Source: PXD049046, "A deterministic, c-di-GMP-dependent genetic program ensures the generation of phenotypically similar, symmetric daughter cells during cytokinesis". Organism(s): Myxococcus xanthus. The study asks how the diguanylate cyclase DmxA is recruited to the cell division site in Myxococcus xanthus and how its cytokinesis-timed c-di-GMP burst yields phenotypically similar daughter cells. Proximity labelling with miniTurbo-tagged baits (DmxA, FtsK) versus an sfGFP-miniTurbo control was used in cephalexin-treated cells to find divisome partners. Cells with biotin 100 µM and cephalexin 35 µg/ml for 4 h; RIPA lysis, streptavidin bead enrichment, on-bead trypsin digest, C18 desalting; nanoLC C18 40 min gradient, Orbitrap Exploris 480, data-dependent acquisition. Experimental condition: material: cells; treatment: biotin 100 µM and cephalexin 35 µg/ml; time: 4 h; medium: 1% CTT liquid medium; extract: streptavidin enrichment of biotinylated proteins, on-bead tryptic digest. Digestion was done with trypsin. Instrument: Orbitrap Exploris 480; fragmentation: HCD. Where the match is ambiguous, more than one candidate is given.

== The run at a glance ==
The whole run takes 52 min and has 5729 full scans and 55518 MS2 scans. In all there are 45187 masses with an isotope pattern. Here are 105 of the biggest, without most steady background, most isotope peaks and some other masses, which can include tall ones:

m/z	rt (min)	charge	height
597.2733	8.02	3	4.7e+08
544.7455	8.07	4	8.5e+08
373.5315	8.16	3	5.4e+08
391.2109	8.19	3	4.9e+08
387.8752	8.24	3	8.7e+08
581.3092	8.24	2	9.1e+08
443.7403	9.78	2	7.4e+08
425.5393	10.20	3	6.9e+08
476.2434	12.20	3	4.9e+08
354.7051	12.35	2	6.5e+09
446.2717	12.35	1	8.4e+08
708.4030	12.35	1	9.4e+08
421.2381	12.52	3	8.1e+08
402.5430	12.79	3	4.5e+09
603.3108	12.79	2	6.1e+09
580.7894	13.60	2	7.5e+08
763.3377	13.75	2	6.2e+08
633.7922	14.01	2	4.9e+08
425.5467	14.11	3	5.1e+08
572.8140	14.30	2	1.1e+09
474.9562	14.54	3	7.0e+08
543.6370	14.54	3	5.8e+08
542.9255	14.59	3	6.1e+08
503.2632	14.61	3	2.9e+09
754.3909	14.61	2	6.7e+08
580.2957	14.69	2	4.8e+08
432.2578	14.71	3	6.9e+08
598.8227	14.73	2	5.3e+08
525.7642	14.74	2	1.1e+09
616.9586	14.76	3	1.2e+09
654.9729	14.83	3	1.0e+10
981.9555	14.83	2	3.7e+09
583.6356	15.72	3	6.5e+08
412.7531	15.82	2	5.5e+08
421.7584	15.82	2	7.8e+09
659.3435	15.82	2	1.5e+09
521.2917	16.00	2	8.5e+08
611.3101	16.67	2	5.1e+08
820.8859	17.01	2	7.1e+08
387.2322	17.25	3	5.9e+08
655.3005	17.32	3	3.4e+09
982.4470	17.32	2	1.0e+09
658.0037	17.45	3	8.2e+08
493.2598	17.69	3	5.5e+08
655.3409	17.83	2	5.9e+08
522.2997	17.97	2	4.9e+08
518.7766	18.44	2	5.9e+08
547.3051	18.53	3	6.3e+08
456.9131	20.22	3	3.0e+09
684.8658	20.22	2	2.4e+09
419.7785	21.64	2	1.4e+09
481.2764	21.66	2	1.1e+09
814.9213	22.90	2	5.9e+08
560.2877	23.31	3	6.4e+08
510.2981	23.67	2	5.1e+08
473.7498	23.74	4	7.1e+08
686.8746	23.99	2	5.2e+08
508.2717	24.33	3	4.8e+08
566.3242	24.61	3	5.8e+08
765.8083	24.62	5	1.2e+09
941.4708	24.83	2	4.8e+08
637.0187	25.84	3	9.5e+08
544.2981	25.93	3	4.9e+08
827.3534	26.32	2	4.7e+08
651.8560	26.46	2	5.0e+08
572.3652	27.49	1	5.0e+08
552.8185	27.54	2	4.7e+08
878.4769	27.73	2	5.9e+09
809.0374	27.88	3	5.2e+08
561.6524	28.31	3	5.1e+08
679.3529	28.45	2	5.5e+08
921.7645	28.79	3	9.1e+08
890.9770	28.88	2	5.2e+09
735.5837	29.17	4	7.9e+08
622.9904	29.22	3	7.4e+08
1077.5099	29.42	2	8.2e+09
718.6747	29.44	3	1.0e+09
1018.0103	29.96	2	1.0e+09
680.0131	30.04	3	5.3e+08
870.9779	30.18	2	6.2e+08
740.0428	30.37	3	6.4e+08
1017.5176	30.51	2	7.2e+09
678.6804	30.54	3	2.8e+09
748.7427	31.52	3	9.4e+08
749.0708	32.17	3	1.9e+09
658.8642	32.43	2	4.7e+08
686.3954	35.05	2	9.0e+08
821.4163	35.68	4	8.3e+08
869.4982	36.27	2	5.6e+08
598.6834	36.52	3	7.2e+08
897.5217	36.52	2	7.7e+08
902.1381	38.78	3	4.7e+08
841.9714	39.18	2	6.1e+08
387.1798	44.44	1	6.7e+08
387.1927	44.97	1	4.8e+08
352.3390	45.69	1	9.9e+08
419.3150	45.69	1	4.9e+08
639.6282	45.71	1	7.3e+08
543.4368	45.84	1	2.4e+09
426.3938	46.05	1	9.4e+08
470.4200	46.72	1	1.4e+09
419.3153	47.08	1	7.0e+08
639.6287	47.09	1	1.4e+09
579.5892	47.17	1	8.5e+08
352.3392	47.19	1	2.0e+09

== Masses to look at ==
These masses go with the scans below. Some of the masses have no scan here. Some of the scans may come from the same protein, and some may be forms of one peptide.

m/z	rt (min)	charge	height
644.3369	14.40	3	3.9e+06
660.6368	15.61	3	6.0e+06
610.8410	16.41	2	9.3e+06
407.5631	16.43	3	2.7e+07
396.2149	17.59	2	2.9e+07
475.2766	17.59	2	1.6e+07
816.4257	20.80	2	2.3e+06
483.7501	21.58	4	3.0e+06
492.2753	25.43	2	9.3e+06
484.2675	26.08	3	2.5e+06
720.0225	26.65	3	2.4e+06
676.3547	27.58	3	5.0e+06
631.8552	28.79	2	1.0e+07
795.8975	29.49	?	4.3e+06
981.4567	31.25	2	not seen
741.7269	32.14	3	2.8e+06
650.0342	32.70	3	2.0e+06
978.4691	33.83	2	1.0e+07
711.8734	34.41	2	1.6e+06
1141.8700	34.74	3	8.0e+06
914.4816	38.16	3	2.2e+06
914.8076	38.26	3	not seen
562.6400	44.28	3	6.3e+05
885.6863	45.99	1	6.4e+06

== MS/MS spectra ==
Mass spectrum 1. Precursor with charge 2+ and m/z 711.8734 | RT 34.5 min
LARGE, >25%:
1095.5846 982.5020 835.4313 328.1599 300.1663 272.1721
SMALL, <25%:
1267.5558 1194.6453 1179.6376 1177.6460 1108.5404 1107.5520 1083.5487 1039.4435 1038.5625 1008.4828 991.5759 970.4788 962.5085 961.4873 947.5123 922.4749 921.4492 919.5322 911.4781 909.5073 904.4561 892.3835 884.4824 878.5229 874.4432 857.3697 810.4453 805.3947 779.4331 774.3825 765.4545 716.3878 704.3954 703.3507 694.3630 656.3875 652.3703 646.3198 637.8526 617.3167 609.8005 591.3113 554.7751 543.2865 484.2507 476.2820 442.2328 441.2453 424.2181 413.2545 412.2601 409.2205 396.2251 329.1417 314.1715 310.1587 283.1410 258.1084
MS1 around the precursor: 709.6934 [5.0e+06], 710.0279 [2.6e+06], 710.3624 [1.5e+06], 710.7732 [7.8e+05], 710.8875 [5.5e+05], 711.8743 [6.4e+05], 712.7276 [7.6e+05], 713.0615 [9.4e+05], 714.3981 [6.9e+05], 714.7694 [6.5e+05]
Match: GGNVLFMLDTVTR
P(correct): 99%
Source protein: Type 3 secretion system ATPase (sctN, A0A4Y6BPI2)
What each peak is:
300.1663,a4
328.1599,b4
409.2205,y7-H2O(2+)
424.2181,b5-NH3
441.2453,b5
476.2820,y4
591.3113,y5
703.3507,prec-NH3(2+)
704.3954,y6
835.4313,y7
982.5020,y8
1095.5846,y9
1194.6453,y10

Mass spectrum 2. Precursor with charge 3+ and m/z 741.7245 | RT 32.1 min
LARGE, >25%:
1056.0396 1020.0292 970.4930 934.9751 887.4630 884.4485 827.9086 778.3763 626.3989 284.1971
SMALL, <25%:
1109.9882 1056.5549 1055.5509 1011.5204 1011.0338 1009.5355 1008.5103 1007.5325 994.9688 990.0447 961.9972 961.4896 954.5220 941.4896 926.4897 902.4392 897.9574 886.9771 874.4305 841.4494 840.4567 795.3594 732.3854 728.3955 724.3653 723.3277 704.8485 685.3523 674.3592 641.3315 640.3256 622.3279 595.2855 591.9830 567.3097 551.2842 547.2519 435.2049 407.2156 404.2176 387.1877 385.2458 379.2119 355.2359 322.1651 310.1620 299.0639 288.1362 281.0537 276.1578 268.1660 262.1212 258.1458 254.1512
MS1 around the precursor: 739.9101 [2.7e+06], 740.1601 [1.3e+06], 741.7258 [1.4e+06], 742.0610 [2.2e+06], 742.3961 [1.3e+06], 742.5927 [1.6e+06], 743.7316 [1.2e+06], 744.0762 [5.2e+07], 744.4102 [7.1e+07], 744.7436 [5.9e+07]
Match: LAVATLVFEGSREEVAFQEK
P(correct): 99%
Source protein: Oxidase, FAD binding (MXAN_1676, Q1DBP5)
What each peak is:
258.1458,y2-H2O
276.1578,y2
284.1971,b3
355.2359,b4
385.2458,internal VATL
387.1877,y3-NH3
404.2176,y3
551.2842,y4
622.3279,y5
640.3256,y11(2+)
704.8485,y12(2+)
778.3763,y13(2+)
827.9086,y14(2+)
884.4485,y15(2+)
934.9751,y16(2+)
961.4896,y17-H2O(2+)
961.9972,y17-NH3(2+)
970.4930,y17(2+)
1011.0338,y18-H2O(2+)
1011.5204,y18-NH3(2+)
1020.0292,y18(2+)
1055.5509,y19(2+)

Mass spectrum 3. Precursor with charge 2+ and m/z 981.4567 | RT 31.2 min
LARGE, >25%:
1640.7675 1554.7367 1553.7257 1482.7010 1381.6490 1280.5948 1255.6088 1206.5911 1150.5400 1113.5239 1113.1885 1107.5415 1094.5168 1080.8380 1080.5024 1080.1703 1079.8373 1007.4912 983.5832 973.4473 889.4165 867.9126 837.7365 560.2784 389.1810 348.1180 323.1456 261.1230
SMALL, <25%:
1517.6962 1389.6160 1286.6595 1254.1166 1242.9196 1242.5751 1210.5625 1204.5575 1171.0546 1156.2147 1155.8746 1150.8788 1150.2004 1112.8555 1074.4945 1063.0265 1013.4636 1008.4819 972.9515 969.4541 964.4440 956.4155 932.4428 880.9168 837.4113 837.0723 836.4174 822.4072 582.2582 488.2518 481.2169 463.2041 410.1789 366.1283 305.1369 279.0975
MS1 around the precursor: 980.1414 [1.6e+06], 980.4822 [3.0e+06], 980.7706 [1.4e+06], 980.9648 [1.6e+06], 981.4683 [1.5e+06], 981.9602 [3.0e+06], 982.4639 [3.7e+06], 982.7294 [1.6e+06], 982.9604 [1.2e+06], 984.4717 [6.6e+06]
Match: not identified
Part of the spectrum fits: NAHSATTWSGQYVGGAEAR (2+), giving b3 323.1456, b4 410.1789, b5 481.2169, y6 560.2784, y8 822.4072, b9 956.4155, y10 1007.4912, y11 1094.5168, y12 1280.5948, y13 1381.6490, y14 1482.7010, y15 1553.7257, y16 1640.7675

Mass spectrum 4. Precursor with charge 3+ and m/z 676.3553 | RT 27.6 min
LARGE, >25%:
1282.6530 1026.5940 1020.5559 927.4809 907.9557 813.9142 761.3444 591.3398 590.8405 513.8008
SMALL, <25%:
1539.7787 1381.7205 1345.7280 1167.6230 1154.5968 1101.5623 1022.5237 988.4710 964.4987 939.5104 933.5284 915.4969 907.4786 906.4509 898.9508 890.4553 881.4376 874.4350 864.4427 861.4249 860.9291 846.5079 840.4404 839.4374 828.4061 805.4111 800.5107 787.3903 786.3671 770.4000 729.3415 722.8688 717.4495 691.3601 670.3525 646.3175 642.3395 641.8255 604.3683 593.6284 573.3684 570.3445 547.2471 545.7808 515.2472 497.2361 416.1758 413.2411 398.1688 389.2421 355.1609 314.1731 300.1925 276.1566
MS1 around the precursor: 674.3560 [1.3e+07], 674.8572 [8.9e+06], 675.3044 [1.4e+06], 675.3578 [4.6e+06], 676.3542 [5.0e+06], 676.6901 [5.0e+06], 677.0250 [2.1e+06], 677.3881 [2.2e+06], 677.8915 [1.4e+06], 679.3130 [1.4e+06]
Match: VLSTSGTVDFSSEISKLEK
P(correct): 99%
Source protein: Acetyl-coenzyme A carboxylase carboxyl transferase subunit alpha (accA, Q1D555)
What each peak is:
276.1566,y2
300.1925,b3
389.2421,y3
604.3683,y5
641.8255,y11(2+)
670.3525,prec-H2O(3+)
691.3601,y12(2+)
717.4495,y6
770.4000,y14(2+)
805.4111,y15-NH3(2+)
813.9142,y15(2+)
846.5079,y7
864.4427,y16(2+)
898.9508,y17-H2O(2+)
907.9557,y17(2+)
933.5284,y8
964.4987,y18(2+)
1020.5559,y9
1167.6230,y10
1282.6530,y11
1381.7205,y12
1539.7787,y14

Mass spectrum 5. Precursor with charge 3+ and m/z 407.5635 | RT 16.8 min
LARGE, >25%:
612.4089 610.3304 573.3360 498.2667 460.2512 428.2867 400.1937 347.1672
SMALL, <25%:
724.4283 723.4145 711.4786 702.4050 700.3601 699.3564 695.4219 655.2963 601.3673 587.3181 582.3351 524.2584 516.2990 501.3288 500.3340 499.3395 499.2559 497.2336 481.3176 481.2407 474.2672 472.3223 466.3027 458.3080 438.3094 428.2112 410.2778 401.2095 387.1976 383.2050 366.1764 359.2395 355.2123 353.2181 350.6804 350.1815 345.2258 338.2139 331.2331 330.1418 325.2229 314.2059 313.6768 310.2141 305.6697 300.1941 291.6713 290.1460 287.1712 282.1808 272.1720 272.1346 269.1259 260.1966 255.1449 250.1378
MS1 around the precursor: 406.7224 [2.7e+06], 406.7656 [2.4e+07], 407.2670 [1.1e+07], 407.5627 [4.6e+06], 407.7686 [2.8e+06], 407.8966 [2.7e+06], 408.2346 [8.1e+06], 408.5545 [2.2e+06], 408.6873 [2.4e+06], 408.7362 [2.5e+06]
Match: DRQPLIPERP
P(correct): 99%
Source protein: NADH-quinone oxidoreductase subunit C (nuoC, A0A4Y6CT84)
What each peak is:
255.1449,y2-NH3
272.1346,b2
272.1720,y2
305.6697,b5(2+)
383.2050,y3-H2O
400.1937,b3
401.2095,y3
481.2407,y4-NH3
498.2667,y4
582.3351,a5
610.3304,b5
695.4219,a6
723.4145,b6
724.4283,y6

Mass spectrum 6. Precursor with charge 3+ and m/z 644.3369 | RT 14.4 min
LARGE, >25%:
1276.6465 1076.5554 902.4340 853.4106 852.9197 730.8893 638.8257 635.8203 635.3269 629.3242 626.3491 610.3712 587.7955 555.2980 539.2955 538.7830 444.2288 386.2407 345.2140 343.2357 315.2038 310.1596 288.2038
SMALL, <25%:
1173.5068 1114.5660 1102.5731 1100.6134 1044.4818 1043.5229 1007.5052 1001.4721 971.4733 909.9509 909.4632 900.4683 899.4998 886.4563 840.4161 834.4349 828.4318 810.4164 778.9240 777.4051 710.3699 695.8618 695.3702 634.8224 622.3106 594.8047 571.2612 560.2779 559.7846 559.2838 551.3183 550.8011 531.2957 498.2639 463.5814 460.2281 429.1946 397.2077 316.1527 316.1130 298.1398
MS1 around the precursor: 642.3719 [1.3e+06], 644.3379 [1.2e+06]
Match: IIDEAIAEPAGGAHRDPAK
P(correct): 90%
Source protein: Acetyl-coenzyme A carboxylase carboxyl transferase subunit alpha (accA, Q1D555)
What each peak is:
298.1398,internal AEP
315.2038,y3
316.1130,internal DEA
538.7830,y11(2+)
638.8257,y13(2+)
695.3702,y14(2+)
730.8893,y15(2+)
777.4051,y7-NH3
834.4349,y8-NH3
852.9197,y17(2+)
900.4683,y18-H2O(2+)
909.4632,y18(2+)
1076.5554,y11
1276.6465,y13

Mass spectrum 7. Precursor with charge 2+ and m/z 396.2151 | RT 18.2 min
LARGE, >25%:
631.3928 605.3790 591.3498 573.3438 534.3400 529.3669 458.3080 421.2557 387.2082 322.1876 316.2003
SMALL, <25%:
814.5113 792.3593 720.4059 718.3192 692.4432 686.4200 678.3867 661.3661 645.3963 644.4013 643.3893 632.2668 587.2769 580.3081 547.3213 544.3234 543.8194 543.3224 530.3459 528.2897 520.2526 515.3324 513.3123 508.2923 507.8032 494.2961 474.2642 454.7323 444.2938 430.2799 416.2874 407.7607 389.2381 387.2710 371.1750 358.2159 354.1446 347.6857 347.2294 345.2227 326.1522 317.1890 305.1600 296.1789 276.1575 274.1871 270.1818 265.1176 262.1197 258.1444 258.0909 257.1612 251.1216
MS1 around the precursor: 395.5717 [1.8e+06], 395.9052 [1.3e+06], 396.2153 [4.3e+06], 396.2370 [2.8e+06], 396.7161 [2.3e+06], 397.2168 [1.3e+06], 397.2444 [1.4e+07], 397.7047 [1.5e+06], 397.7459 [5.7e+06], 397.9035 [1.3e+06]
Match: none found

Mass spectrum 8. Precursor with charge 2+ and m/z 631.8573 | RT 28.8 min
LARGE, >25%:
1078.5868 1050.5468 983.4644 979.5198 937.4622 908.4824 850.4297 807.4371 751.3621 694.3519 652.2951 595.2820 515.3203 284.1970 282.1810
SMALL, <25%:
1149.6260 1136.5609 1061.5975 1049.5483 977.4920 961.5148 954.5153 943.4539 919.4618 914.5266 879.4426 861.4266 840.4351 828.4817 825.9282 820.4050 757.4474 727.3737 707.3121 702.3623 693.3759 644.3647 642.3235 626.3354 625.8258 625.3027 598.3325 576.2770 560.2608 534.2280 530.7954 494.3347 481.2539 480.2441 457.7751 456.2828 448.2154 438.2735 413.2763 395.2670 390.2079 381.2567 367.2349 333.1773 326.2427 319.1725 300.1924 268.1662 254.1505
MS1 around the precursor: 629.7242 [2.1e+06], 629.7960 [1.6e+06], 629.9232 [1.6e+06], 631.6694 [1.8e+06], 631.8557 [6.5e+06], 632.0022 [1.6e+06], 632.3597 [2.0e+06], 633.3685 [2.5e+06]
Match: LAVATLVFEGSR
P(correct): 99%
Source protein: Oxidase, FAD binding (MXAN_1676, Q1DBP5)
What each peak is:
284.1970,b3
319.1725,y3
438.2735,b5-H2O
448.2154,y4
456.2828,b5
481.2539,y9-H2O(2+)
530.7954,y10-H2O(2+)
595.2820,y5
694.3519,y6
807.4371,y7
908.4824,y8
961.5148,y9-H2O
979.5198,y9
1078.5868,y10
1149.6260,y11
Probable co-eluting peptide: LPEHPGFTWAIEPTVAK (3+), giving y5 515.3203, y6 644.3647, y7 757.4474, y8 828.4817

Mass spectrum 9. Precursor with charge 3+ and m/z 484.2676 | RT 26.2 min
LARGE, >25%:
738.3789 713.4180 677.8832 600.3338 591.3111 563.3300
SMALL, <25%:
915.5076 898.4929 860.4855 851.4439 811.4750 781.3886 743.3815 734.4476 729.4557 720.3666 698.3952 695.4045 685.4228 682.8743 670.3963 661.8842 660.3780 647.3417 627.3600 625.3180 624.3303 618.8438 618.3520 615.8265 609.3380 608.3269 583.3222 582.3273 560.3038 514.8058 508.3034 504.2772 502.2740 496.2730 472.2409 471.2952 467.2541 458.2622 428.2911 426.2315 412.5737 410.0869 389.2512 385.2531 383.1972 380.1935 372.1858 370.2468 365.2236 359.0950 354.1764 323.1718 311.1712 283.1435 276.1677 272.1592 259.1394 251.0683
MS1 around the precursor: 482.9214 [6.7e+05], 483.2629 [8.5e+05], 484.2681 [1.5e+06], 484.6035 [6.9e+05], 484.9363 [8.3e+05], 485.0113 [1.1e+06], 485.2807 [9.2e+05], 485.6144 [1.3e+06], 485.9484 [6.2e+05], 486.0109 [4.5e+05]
Match: KLQTEIFSDLTR
P(correct): 99%
Source protein: Acetyl-coenzyme A carboxylase carboxyl transferase subunit alpha (accA, Q1D555)
What each peak is:
259.1394,y2-NH3
276.1677,y2
370.2468,b3
389.2512,y3
426.2315,y7(2+)
471.2952,b4
472.2409,internal LQTE
504.2772,y4
582.3273,b5-H2O
591.3111,y5
600.3338,b5
685.4228,a6
695.4045,b6-H2O
713.4180,b6
720.3666,y6-H2O
738.3789,y6
860.4855,b7

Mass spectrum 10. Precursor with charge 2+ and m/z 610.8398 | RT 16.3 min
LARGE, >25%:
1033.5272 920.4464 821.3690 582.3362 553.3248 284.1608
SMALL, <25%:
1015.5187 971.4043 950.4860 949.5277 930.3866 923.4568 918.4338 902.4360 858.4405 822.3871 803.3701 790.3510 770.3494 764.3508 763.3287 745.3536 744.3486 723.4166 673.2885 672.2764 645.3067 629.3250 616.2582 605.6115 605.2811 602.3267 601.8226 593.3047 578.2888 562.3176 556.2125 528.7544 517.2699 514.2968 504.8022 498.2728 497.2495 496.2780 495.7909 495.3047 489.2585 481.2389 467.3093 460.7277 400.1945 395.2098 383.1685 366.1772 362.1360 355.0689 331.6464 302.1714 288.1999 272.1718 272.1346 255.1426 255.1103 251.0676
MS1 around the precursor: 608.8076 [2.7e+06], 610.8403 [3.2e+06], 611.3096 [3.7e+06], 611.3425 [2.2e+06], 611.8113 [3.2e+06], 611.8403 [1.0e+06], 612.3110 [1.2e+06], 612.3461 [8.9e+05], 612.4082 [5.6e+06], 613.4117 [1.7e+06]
The same neutral mass as scan 5, at another charge and at about the same time. Recurring here: scan 5's b2, b3, b6, y2 and y4.
Match: DRQPLIPERP
P(correct): 99%
Source protein: NADH-quinone oxidoreductase subunit C (nuoC, A0A4Y6CT84)
What each peak is:
255.1103,b2-NH3
255.1426,y2-NH3
272.1346,b2
272.1718,y2
383.1685,b3-NH3
400.1945,b3
481.2389,y4-NH3
495.3047,internal RQPL
497.2495,b4
498.2728,y4
553.3248,y9(2+)
593.3047,b5-NH3
602.3267,prec-NH3(2+)
723.4166,b6
949.5277,b8

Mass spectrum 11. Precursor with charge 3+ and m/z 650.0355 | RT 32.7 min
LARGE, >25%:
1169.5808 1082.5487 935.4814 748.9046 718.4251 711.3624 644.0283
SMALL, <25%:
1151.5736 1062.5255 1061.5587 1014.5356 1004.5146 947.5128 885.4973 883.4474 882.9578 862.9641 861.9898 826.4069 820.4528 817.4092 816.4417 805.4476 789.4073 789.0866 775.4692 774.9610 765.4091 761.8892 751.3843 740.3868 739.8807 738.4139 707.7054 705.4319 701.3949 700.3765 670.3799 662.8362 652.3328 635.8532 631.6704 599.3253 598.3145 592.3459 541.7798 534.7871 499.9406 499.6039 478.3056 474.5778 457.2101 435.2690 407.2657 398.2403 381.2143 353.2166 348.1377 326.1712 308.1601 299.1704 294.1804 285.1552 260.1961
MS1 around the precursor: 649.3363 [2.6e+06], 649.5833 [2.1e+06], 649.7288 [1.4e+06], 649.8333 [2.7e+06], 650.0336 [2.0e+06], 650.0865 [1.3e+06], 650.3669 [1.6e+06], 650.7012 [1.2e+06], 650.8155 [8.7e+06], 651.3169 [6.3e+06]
Match: QPLIPERPIK(+226.08)DIFR
P(correct): 30%
Source protein: NADH-quinone oxidoreductase subunit C (nuoC, A0A4Y6CT84), if the peptide is right
What each peak is:
435.2690,y3
635.8532,y8(2+)
644.0283,prec-H2O(3+)
700.3765,y9(2+)
740.3868,y10-NH3(2+)
748.9046,y10(2+)
805.4476,y11(2+)
861.9898,y12(2+)
947.5128,internal PERPIK(+226.08)

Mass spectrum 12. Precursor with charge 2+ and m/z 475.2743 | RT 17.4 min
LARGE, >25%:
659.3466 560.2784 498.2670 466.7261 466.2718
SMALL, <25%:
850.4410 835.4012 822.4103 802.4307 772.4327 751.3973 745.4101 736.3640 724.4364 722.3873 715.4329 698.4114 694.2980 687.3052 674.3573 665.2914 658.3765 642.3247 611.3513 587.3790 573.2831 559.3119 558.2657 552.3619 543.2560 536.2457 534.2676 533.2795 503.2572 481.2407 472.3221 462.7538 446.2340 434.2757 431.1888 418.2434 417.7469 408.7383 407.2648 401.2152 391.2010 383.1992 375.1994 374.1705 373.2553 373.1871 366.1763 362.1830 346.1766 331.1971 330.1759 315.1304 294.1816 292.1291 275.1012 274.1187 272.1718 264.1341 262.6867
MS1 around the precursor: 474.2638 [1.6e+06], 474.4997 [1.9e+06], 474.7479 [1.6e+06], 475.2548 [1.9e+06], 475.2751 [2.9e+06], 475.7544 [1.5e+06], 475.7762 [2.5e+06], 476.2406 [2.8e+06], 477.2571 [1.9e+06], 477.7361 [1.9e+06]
Compared with scan 5, this peptide measures about 271.13 Da lighter. Shared peaks include scan 5's y2, y3, y4 and y6.
Match: QPLIPERP
P(correct): 99%
Source protein: NADH-quinone oxidoreductase subunit C (nuoC, A0A4Y6CT84)
What each peak is:
272.1718,y2
401.2152,y3
408.7383,b7-H2O(2+)
417.7469,b7(2+)
434.2757,b4-H2O
466.2718,prec-H2O(2+)
481.2407,y4-NH3
498.2670,y4
611.3513,y5
724.4364,y6

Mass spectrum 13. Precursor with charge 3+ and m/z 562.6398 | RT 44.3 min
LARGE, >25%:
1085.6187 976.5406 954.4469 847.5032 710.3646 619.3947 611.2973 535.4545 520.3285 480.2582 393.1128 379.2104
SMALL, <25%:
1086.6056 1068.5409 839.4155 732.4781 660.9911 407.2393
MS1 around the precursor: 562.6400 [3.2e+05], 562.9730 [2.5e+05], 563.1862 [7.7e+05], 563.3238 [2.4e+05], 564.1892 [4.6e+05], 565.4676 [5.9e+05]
Match: HGVLLVLDEVMTGFR
P(correct): 99%
Source protein: Glutamate-1-semialdehyde 2,1-aminomutase (hemL, Q1DFA7)
What each peak is:
379.2104,y3
407.2393,b4
480.2582,y4
520.3285,b5
611.2973,y5
619.3947,b6
710.3646,y6
732.4781,b7
839.4155,y7
847.5032,b8
954.4469,y8
976.5406,b9

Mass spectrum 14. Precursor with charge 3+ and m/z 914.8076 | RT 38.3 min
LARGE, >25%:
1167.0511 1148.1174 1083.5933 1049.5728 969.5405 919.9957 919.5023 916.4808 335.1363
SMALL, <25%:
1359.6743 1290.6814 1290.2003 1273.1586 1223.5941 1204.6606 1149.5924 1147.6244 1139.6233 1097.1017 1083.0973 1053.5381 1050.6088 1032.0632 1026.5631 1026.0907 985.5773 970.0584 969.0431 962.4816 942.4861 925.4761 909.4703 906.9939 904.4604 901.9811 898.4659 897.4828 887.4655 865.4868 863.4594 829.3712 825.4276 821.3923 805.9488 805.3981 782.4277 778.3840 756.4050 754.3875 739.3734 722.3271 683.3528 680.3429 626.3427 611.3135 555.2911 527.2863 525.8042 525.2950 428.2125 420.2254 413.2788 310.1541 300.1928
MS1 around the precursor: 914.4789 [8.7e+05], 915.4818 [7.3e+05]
Match: YGNIEDLVLDMQVVTPQ(+0.98)GIVERPR
P(correct): 45%
Also possible: YGNIEDLVLDMQ(+0.98)VVTPQGIVERPR (prob. 35%)
Source protein: Oxidase, FAD binding (MXAN_1676, Q1DBP5), if the peptide is right
What each peak is under the best match:
300.1928,internal VVT
335.1363,b3
805.9488,y14(2+)
863.4594,y15(2+)
904.4604,b8
919.9957,y16(2+)
969.5405,y17(2+)
1026.0907,y18(2+)
1083.5933,y19(2+)
1148.1174,y20(2+)
1204.6606,y21(2+)
1290.2003,y23(2+)

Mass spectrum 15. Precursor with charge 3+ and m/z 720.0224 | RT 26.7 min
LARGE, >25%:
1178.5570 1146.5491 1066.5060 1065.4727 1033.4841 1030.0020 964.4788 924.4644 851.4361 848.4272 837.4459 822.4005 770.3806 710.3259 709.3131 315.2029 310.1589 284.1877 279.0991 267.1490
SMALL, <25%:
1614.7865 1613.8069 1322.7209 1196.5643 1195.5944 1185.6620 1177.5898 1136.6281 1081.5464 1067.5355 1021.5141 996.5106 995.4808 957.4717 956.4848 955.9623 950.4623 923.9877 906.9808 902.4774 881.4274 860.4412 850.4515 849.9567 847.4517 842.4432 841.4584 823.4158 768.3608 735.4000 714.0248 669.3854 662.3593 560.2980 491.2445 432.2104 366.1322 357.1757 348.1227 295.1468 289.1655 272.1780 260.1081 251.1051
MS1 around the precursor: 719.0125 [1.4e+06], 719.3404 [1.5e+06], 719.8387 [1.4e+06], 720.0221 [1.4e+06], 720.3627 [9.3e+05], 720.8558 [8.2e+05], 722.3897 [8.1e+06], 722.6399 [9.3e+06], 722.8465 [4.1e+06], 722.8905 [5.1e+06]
Match: VMDNTQFHFGQALK(+226.08)PAK
P(correct): 70%
Also possible: VMDNTQFHFGQALKPAK(+226.08) (prob. 15%)
Source protein: Oxidase, FAD binding (MXAN_1676, Q1DBP5)
What each peak is under the best match:
315.2029,y3
432.2104,internal FHF
669.3854,y4
714.0248,prec-H2O(3+)
735.4000,y11(2+)
849.9567,y13(2+)
850.4515,y13(2+) 13C
906.9808,y14(2+)
964.4788,y15(2+)
1021.5141,y16-NH3(2+)
1030.0020,y16(2+)
1185.6620,y9
1322.7209,y10

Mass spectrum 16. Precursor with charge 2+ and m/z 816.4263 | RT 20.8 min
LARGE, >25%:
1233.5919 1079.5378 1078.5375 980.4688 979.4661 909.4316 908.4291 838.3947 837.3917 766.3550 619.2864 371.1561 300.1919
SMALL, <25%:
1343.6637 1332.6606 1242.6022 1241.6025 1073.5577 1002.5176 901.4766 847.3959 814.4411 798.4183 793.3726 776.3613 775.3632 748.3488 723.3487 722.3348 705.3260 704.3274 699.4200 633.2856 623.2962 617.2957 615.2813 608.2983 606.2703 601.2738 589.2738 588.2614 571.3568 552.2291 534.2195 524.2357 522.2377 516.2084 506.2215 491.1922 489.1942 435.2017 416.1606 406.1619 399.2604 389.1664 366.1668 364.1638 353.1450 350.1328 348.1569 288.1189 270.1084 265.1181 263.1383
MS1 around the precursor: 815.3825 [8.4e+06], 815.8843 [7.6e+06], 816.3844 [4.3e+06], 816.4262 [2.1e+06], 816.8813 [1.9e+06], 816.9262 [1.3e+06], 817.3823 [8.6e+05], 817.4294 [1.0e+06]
Match: SVLVC(+57.02)ATSDQPSLVR
P(correct): 99%
Source protein: Type 3 secretion system ATPase (sctN, A0A4Y6BPI2)
What each peak is:
300.1919,b3
399.2604,b4
571.3568,y5
608.2983,y11-H2O(2+)
617.2957,y11(2+)
699.4200,y6
814.4411,y7
901.4766,y8
1002.5176,y9
1073.5577,y10
1233.5919,y11
1332.6606,y12
Probable co-eluting peptide: GETTYVAAAFPSAC(+57.02)GK (2+), giving b3 288.1189, y3 364.1638, b4 389.1664, y4 435.2017, y5 522.2377, b5 552.2291, y6 619.2864, b7 722.3348, y7 766.3550, b8 793.3726, y8 837.3917, y9 908.4291, y10 979.4661, y11 1078.5375, y12 1241.6025

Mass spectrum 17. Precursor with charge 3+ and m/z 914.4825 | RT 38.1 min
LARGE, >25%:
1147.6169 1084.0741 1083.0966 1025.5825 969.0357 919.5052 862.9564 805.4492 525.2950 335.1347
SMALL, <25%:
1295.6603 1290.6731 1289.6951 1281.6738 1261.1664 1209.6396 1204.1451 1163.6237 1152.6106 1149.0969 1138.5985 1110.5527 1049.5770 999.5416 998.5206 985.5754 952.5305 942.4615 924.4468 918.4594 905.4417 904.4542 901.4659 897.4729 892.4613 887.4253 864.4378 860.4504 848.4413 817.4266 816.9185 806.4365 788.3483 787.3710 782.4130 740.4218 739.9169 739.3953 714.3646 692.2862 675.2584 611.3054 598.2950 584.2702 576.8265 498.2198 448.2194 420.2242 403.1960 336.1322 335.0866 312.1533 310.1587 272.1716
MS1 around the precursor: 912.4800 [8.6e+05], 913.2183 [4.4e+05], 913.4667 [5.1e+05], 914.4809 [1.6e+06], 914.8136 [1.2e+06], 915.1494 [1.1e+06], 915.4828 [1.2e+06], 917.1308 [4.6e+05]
Match: YGNIEDLVLDMQVVTPQGIVERPR
P(correct): 99%
Source protein: Oxidase, FAD binding (MXAN_1676, Q1DBP5)
What each peak is:
272.1716,y2
335.1347,b3
420.2242,a4
448.2194,b4
576.8265,y10(2+)
675.2584,b6-NH3
692.2862,b6
739.9169,y13(2+)
740.4218,y13(2+) 13C
787.3710,b7-H2O
788.3483,b7-NH3
805.4492,y14(2+)
862.9564,y15(2+)
887.4253,b8-NH3
904.4542,b8
919.5052,y16(2+)
969.0357,y17(2+)
1025.5825,y18(2+)
1083.0966,y19(2+)
1138.5985,y20-H2O(2+)
1147.6169,y20(2+)
1204.1451,y21(2+)
1261.1664,y22(2+)
1289.6951,y23(2+)

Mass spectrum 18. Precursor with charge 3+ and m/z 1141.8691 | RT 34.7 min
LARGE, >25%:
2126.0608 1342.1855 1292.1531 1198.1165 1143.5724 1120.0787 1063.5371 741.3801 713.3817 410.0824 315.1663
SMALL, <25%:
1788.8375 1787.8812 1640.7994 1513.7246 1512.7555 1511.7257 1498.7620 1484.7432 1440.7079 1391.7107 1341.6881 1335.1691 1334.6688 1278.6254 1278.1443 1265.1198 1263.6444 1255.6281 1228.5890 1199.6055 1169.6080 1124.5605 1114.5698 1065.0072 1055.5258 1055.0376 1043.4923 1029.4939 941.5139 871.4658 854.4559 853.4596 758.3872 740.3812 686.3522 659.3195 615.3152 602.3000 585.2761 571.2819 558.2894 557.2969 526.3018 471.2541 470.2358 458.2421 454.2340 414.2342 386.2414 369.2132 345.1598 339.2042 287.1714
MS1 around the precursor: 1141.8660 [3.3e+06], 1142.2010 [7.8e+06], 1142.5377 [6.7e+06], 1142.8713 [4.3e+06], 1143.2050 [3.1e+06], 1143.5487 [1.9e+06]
Match: no reliable match

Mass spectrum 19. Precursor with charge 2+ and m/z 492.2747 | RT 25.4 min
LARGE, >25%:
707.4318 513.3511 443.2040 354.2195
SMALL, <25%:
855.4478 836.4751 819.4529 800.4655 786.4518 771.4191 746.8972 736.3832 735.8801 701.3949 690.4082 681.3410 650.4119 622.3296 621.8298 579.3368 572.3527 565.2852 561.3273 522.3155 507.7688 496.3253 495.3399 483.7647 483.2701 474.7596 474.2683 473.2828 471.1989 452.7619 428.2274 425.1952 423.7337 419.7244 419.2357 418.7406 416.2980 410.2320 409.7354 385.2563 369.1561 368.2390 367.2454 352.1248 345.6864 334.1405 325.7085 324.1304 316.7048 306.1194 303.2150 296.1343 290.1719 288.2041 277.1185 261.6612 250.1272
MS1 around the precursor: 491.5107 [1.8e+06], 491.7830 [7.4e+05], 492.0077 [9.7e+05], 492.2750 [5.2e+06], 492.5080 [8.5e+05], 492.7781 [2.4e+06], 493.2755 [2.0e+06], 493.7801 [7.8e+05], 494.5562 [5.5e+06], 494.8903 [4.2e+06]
Match: FEGHPLRK
P(correct): 99%
Source protein: NADH-quinone oxidoreductase subunit C (nuoC, A0A4Y6CT84)
What each peak is:
277.1185,b2
303.2150,y2
306.1194,internal EGH-H2O
324.1304,internal EGH
325.7085,y5(2+)
334.1405,b3
354.2195,y6(2+)
367.2454,internal PLR
409.7354,y7-H2O(2+)
410.2320,y7-NH3(2+)
416.2980,y3
418.7406,y7(2+)
443.2040,a4
471.1989,b4
483.2701,prec-H2O(2+)
483.7647,prec-NH3(2+)
495.3399,y4-H2O
496.3253,y4-NH3
513.3511,y4
650.4119,y5
681.3410,b6
690.4082,y6-NH3
707.4318,y6
819.4529,y7-NH3
836.4751,y7

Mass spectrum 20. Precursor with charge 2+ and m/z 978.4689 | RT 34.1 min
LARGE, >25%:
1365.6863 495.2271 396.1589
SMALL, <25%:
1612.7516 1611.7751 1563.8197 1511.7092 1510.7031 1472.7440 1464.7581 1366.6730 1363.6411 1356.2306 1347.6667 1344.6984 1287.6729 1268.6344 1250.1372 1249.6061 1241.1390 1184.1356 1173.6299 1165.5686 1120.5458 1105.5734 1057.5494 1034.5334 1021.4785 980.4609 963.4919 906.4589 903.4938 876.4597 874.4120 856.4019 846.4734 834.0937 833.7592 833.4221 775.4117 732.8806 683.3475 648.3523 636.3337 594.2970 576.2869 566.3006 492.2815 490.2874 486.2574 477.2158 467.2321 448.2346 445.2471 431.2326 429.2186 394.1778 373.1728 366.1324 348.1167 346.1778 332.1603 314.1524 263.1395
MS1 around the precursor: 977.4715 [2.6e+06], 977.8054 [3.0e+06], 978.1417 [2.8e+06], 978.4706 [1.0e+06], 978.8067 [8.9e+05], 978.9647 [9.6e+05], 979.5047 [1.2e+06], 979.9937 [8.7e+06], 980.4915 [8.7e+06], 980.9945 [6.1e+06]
Match: unassigned

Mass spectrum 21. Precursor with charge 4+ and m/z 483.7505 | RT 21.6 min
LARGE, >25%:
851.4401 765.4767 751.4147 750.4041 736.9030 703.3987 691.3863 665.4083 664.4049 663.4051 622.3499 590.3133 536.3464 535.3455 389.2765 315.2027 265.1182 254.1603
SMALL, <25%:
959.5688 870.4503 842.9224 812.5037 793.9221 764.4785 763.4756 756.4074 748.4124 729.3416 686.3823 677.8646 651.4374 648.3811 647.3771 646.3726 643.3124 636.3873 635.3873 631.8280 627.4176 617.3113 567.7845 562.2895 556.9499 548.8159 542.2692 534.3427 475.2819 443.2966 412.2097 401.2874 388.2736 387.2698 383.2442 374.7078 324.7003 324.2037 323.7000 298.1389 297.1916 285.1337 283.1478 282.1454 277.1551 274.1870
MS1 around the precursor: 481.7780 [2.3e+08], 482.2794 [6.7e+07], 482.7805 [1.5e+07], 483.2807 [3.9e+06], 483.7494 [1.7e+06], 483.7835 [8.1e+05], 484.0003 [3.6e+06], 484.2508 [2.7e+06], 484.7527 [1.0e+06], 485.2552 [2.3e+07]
Match: VMDNTQFHFGQALKPAK
P(correct): 99%
Source protein: Oxidase, FAD binding (MXAN_1676, Q1DBP5)
What each peak is:
297.1916,y3-H2O
315.2027,y3
443.2966,y4
548.8159,y10(2+)
622.3499,y11(2+)
627.4176,y6
677.8646,y12-NH3(2+)
686.3823,y12(2+)
736.9030,y13(2+)
793.9221,y14(2+)
812.5037,y8
842.9224,y15-NH3(2+)
851.4401,y15(2+)
959.5688,y9

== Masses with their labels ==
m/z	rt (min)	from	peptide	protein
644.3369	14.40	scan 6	IIDEAIAEPAGGAHRDPAK	accA
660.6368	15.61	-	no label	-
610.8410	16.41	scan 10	DRQPLIPERP	nuoC
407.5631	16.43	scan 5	DRQPLIPERP	nuoC
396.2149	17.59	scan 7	no label	-
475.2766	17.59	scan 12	QPLIPERP	nuoC
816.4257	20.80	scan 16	SVLVC(+57.02)ATSDQPSLVR	sctN
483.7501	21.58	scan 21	VMDNTQFHFGQALKPAK	Oxidase, FAD binding (Q1DBP5)
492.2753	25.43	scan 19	FEGHPLRK	nuoC
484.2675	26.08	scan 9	KLQTEIFSDLTR	accA
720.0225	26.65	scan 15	VMDNTQFHFGQALK(+226.08)PAK (site uncertain)	Oxidase, FAD binding (Q1DBP5)
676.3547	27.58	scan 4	VLSTSGTVDFSSEISKLEK	accA
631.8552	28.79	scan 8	LAVATLVFEGSR	Oxidase, FAD binding (Q1DBP5)
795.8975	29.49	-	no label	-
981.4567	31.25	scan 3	no label	-
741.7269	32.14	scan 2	LAVATLVFEGSREEVAFQEK	Oxidase, FAD binding (Q1DBP5)
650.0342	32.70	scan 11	QPLIPERPIK(+226.08)DIFR (only a guess)	nuoC, if the peptide is right
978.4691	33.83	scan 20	no label	-
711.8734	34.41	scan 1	GGNVLFMLDTVTR	sctN
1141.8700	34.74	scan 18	no label	-
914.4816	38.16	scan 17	YGNIEDLVLDMQVVTPQGIVERPR	Oxidase, FAD binding (Q1DBP5)
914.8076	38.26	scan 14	YGNIEDLVLDMQVVTPQ(+0.98)GIVERPR (only a guess)	Oxidase, FAD binding (Q1DBP5), if the peptide is right
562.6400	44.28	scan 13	HGVLLVLDEVMTGFR	hemL
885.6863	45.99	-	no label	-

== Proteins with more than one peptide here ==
- Scans 1 and 16: 2 peptides of Type 3 secretion system ATPase (sctN, A0A4Y6BPI2). These scans cover residues 216-230 and 248-260 of its 437 residues.
- Scans 2, 8, 15, 17 and 21: 4 peptides of Oxidase, FAD binding (MXAN_1676, Q1DBP5). These scans cover residues 285-308, 379-395 and 422-441 of its 631 residues. Scan 14 may belong here too.
- Scans 4, 6 and 9: 3 peptides of Acetyl-coenzyme A carboxylase carboxyl transferase subunit alpha (accA, Q1D555). These scans cover residues 27-45, 49-60 and 263-281 of its 322 residues.
- Scans 5, 10, 12 and 19: 3 peptides of NADH-quinone oxidoreductase subunit C (nuoC, A0A4Y6CT84). These scans cover residues 136-143 and 149-158 of its 172 residues. Scan 11 may belong here too.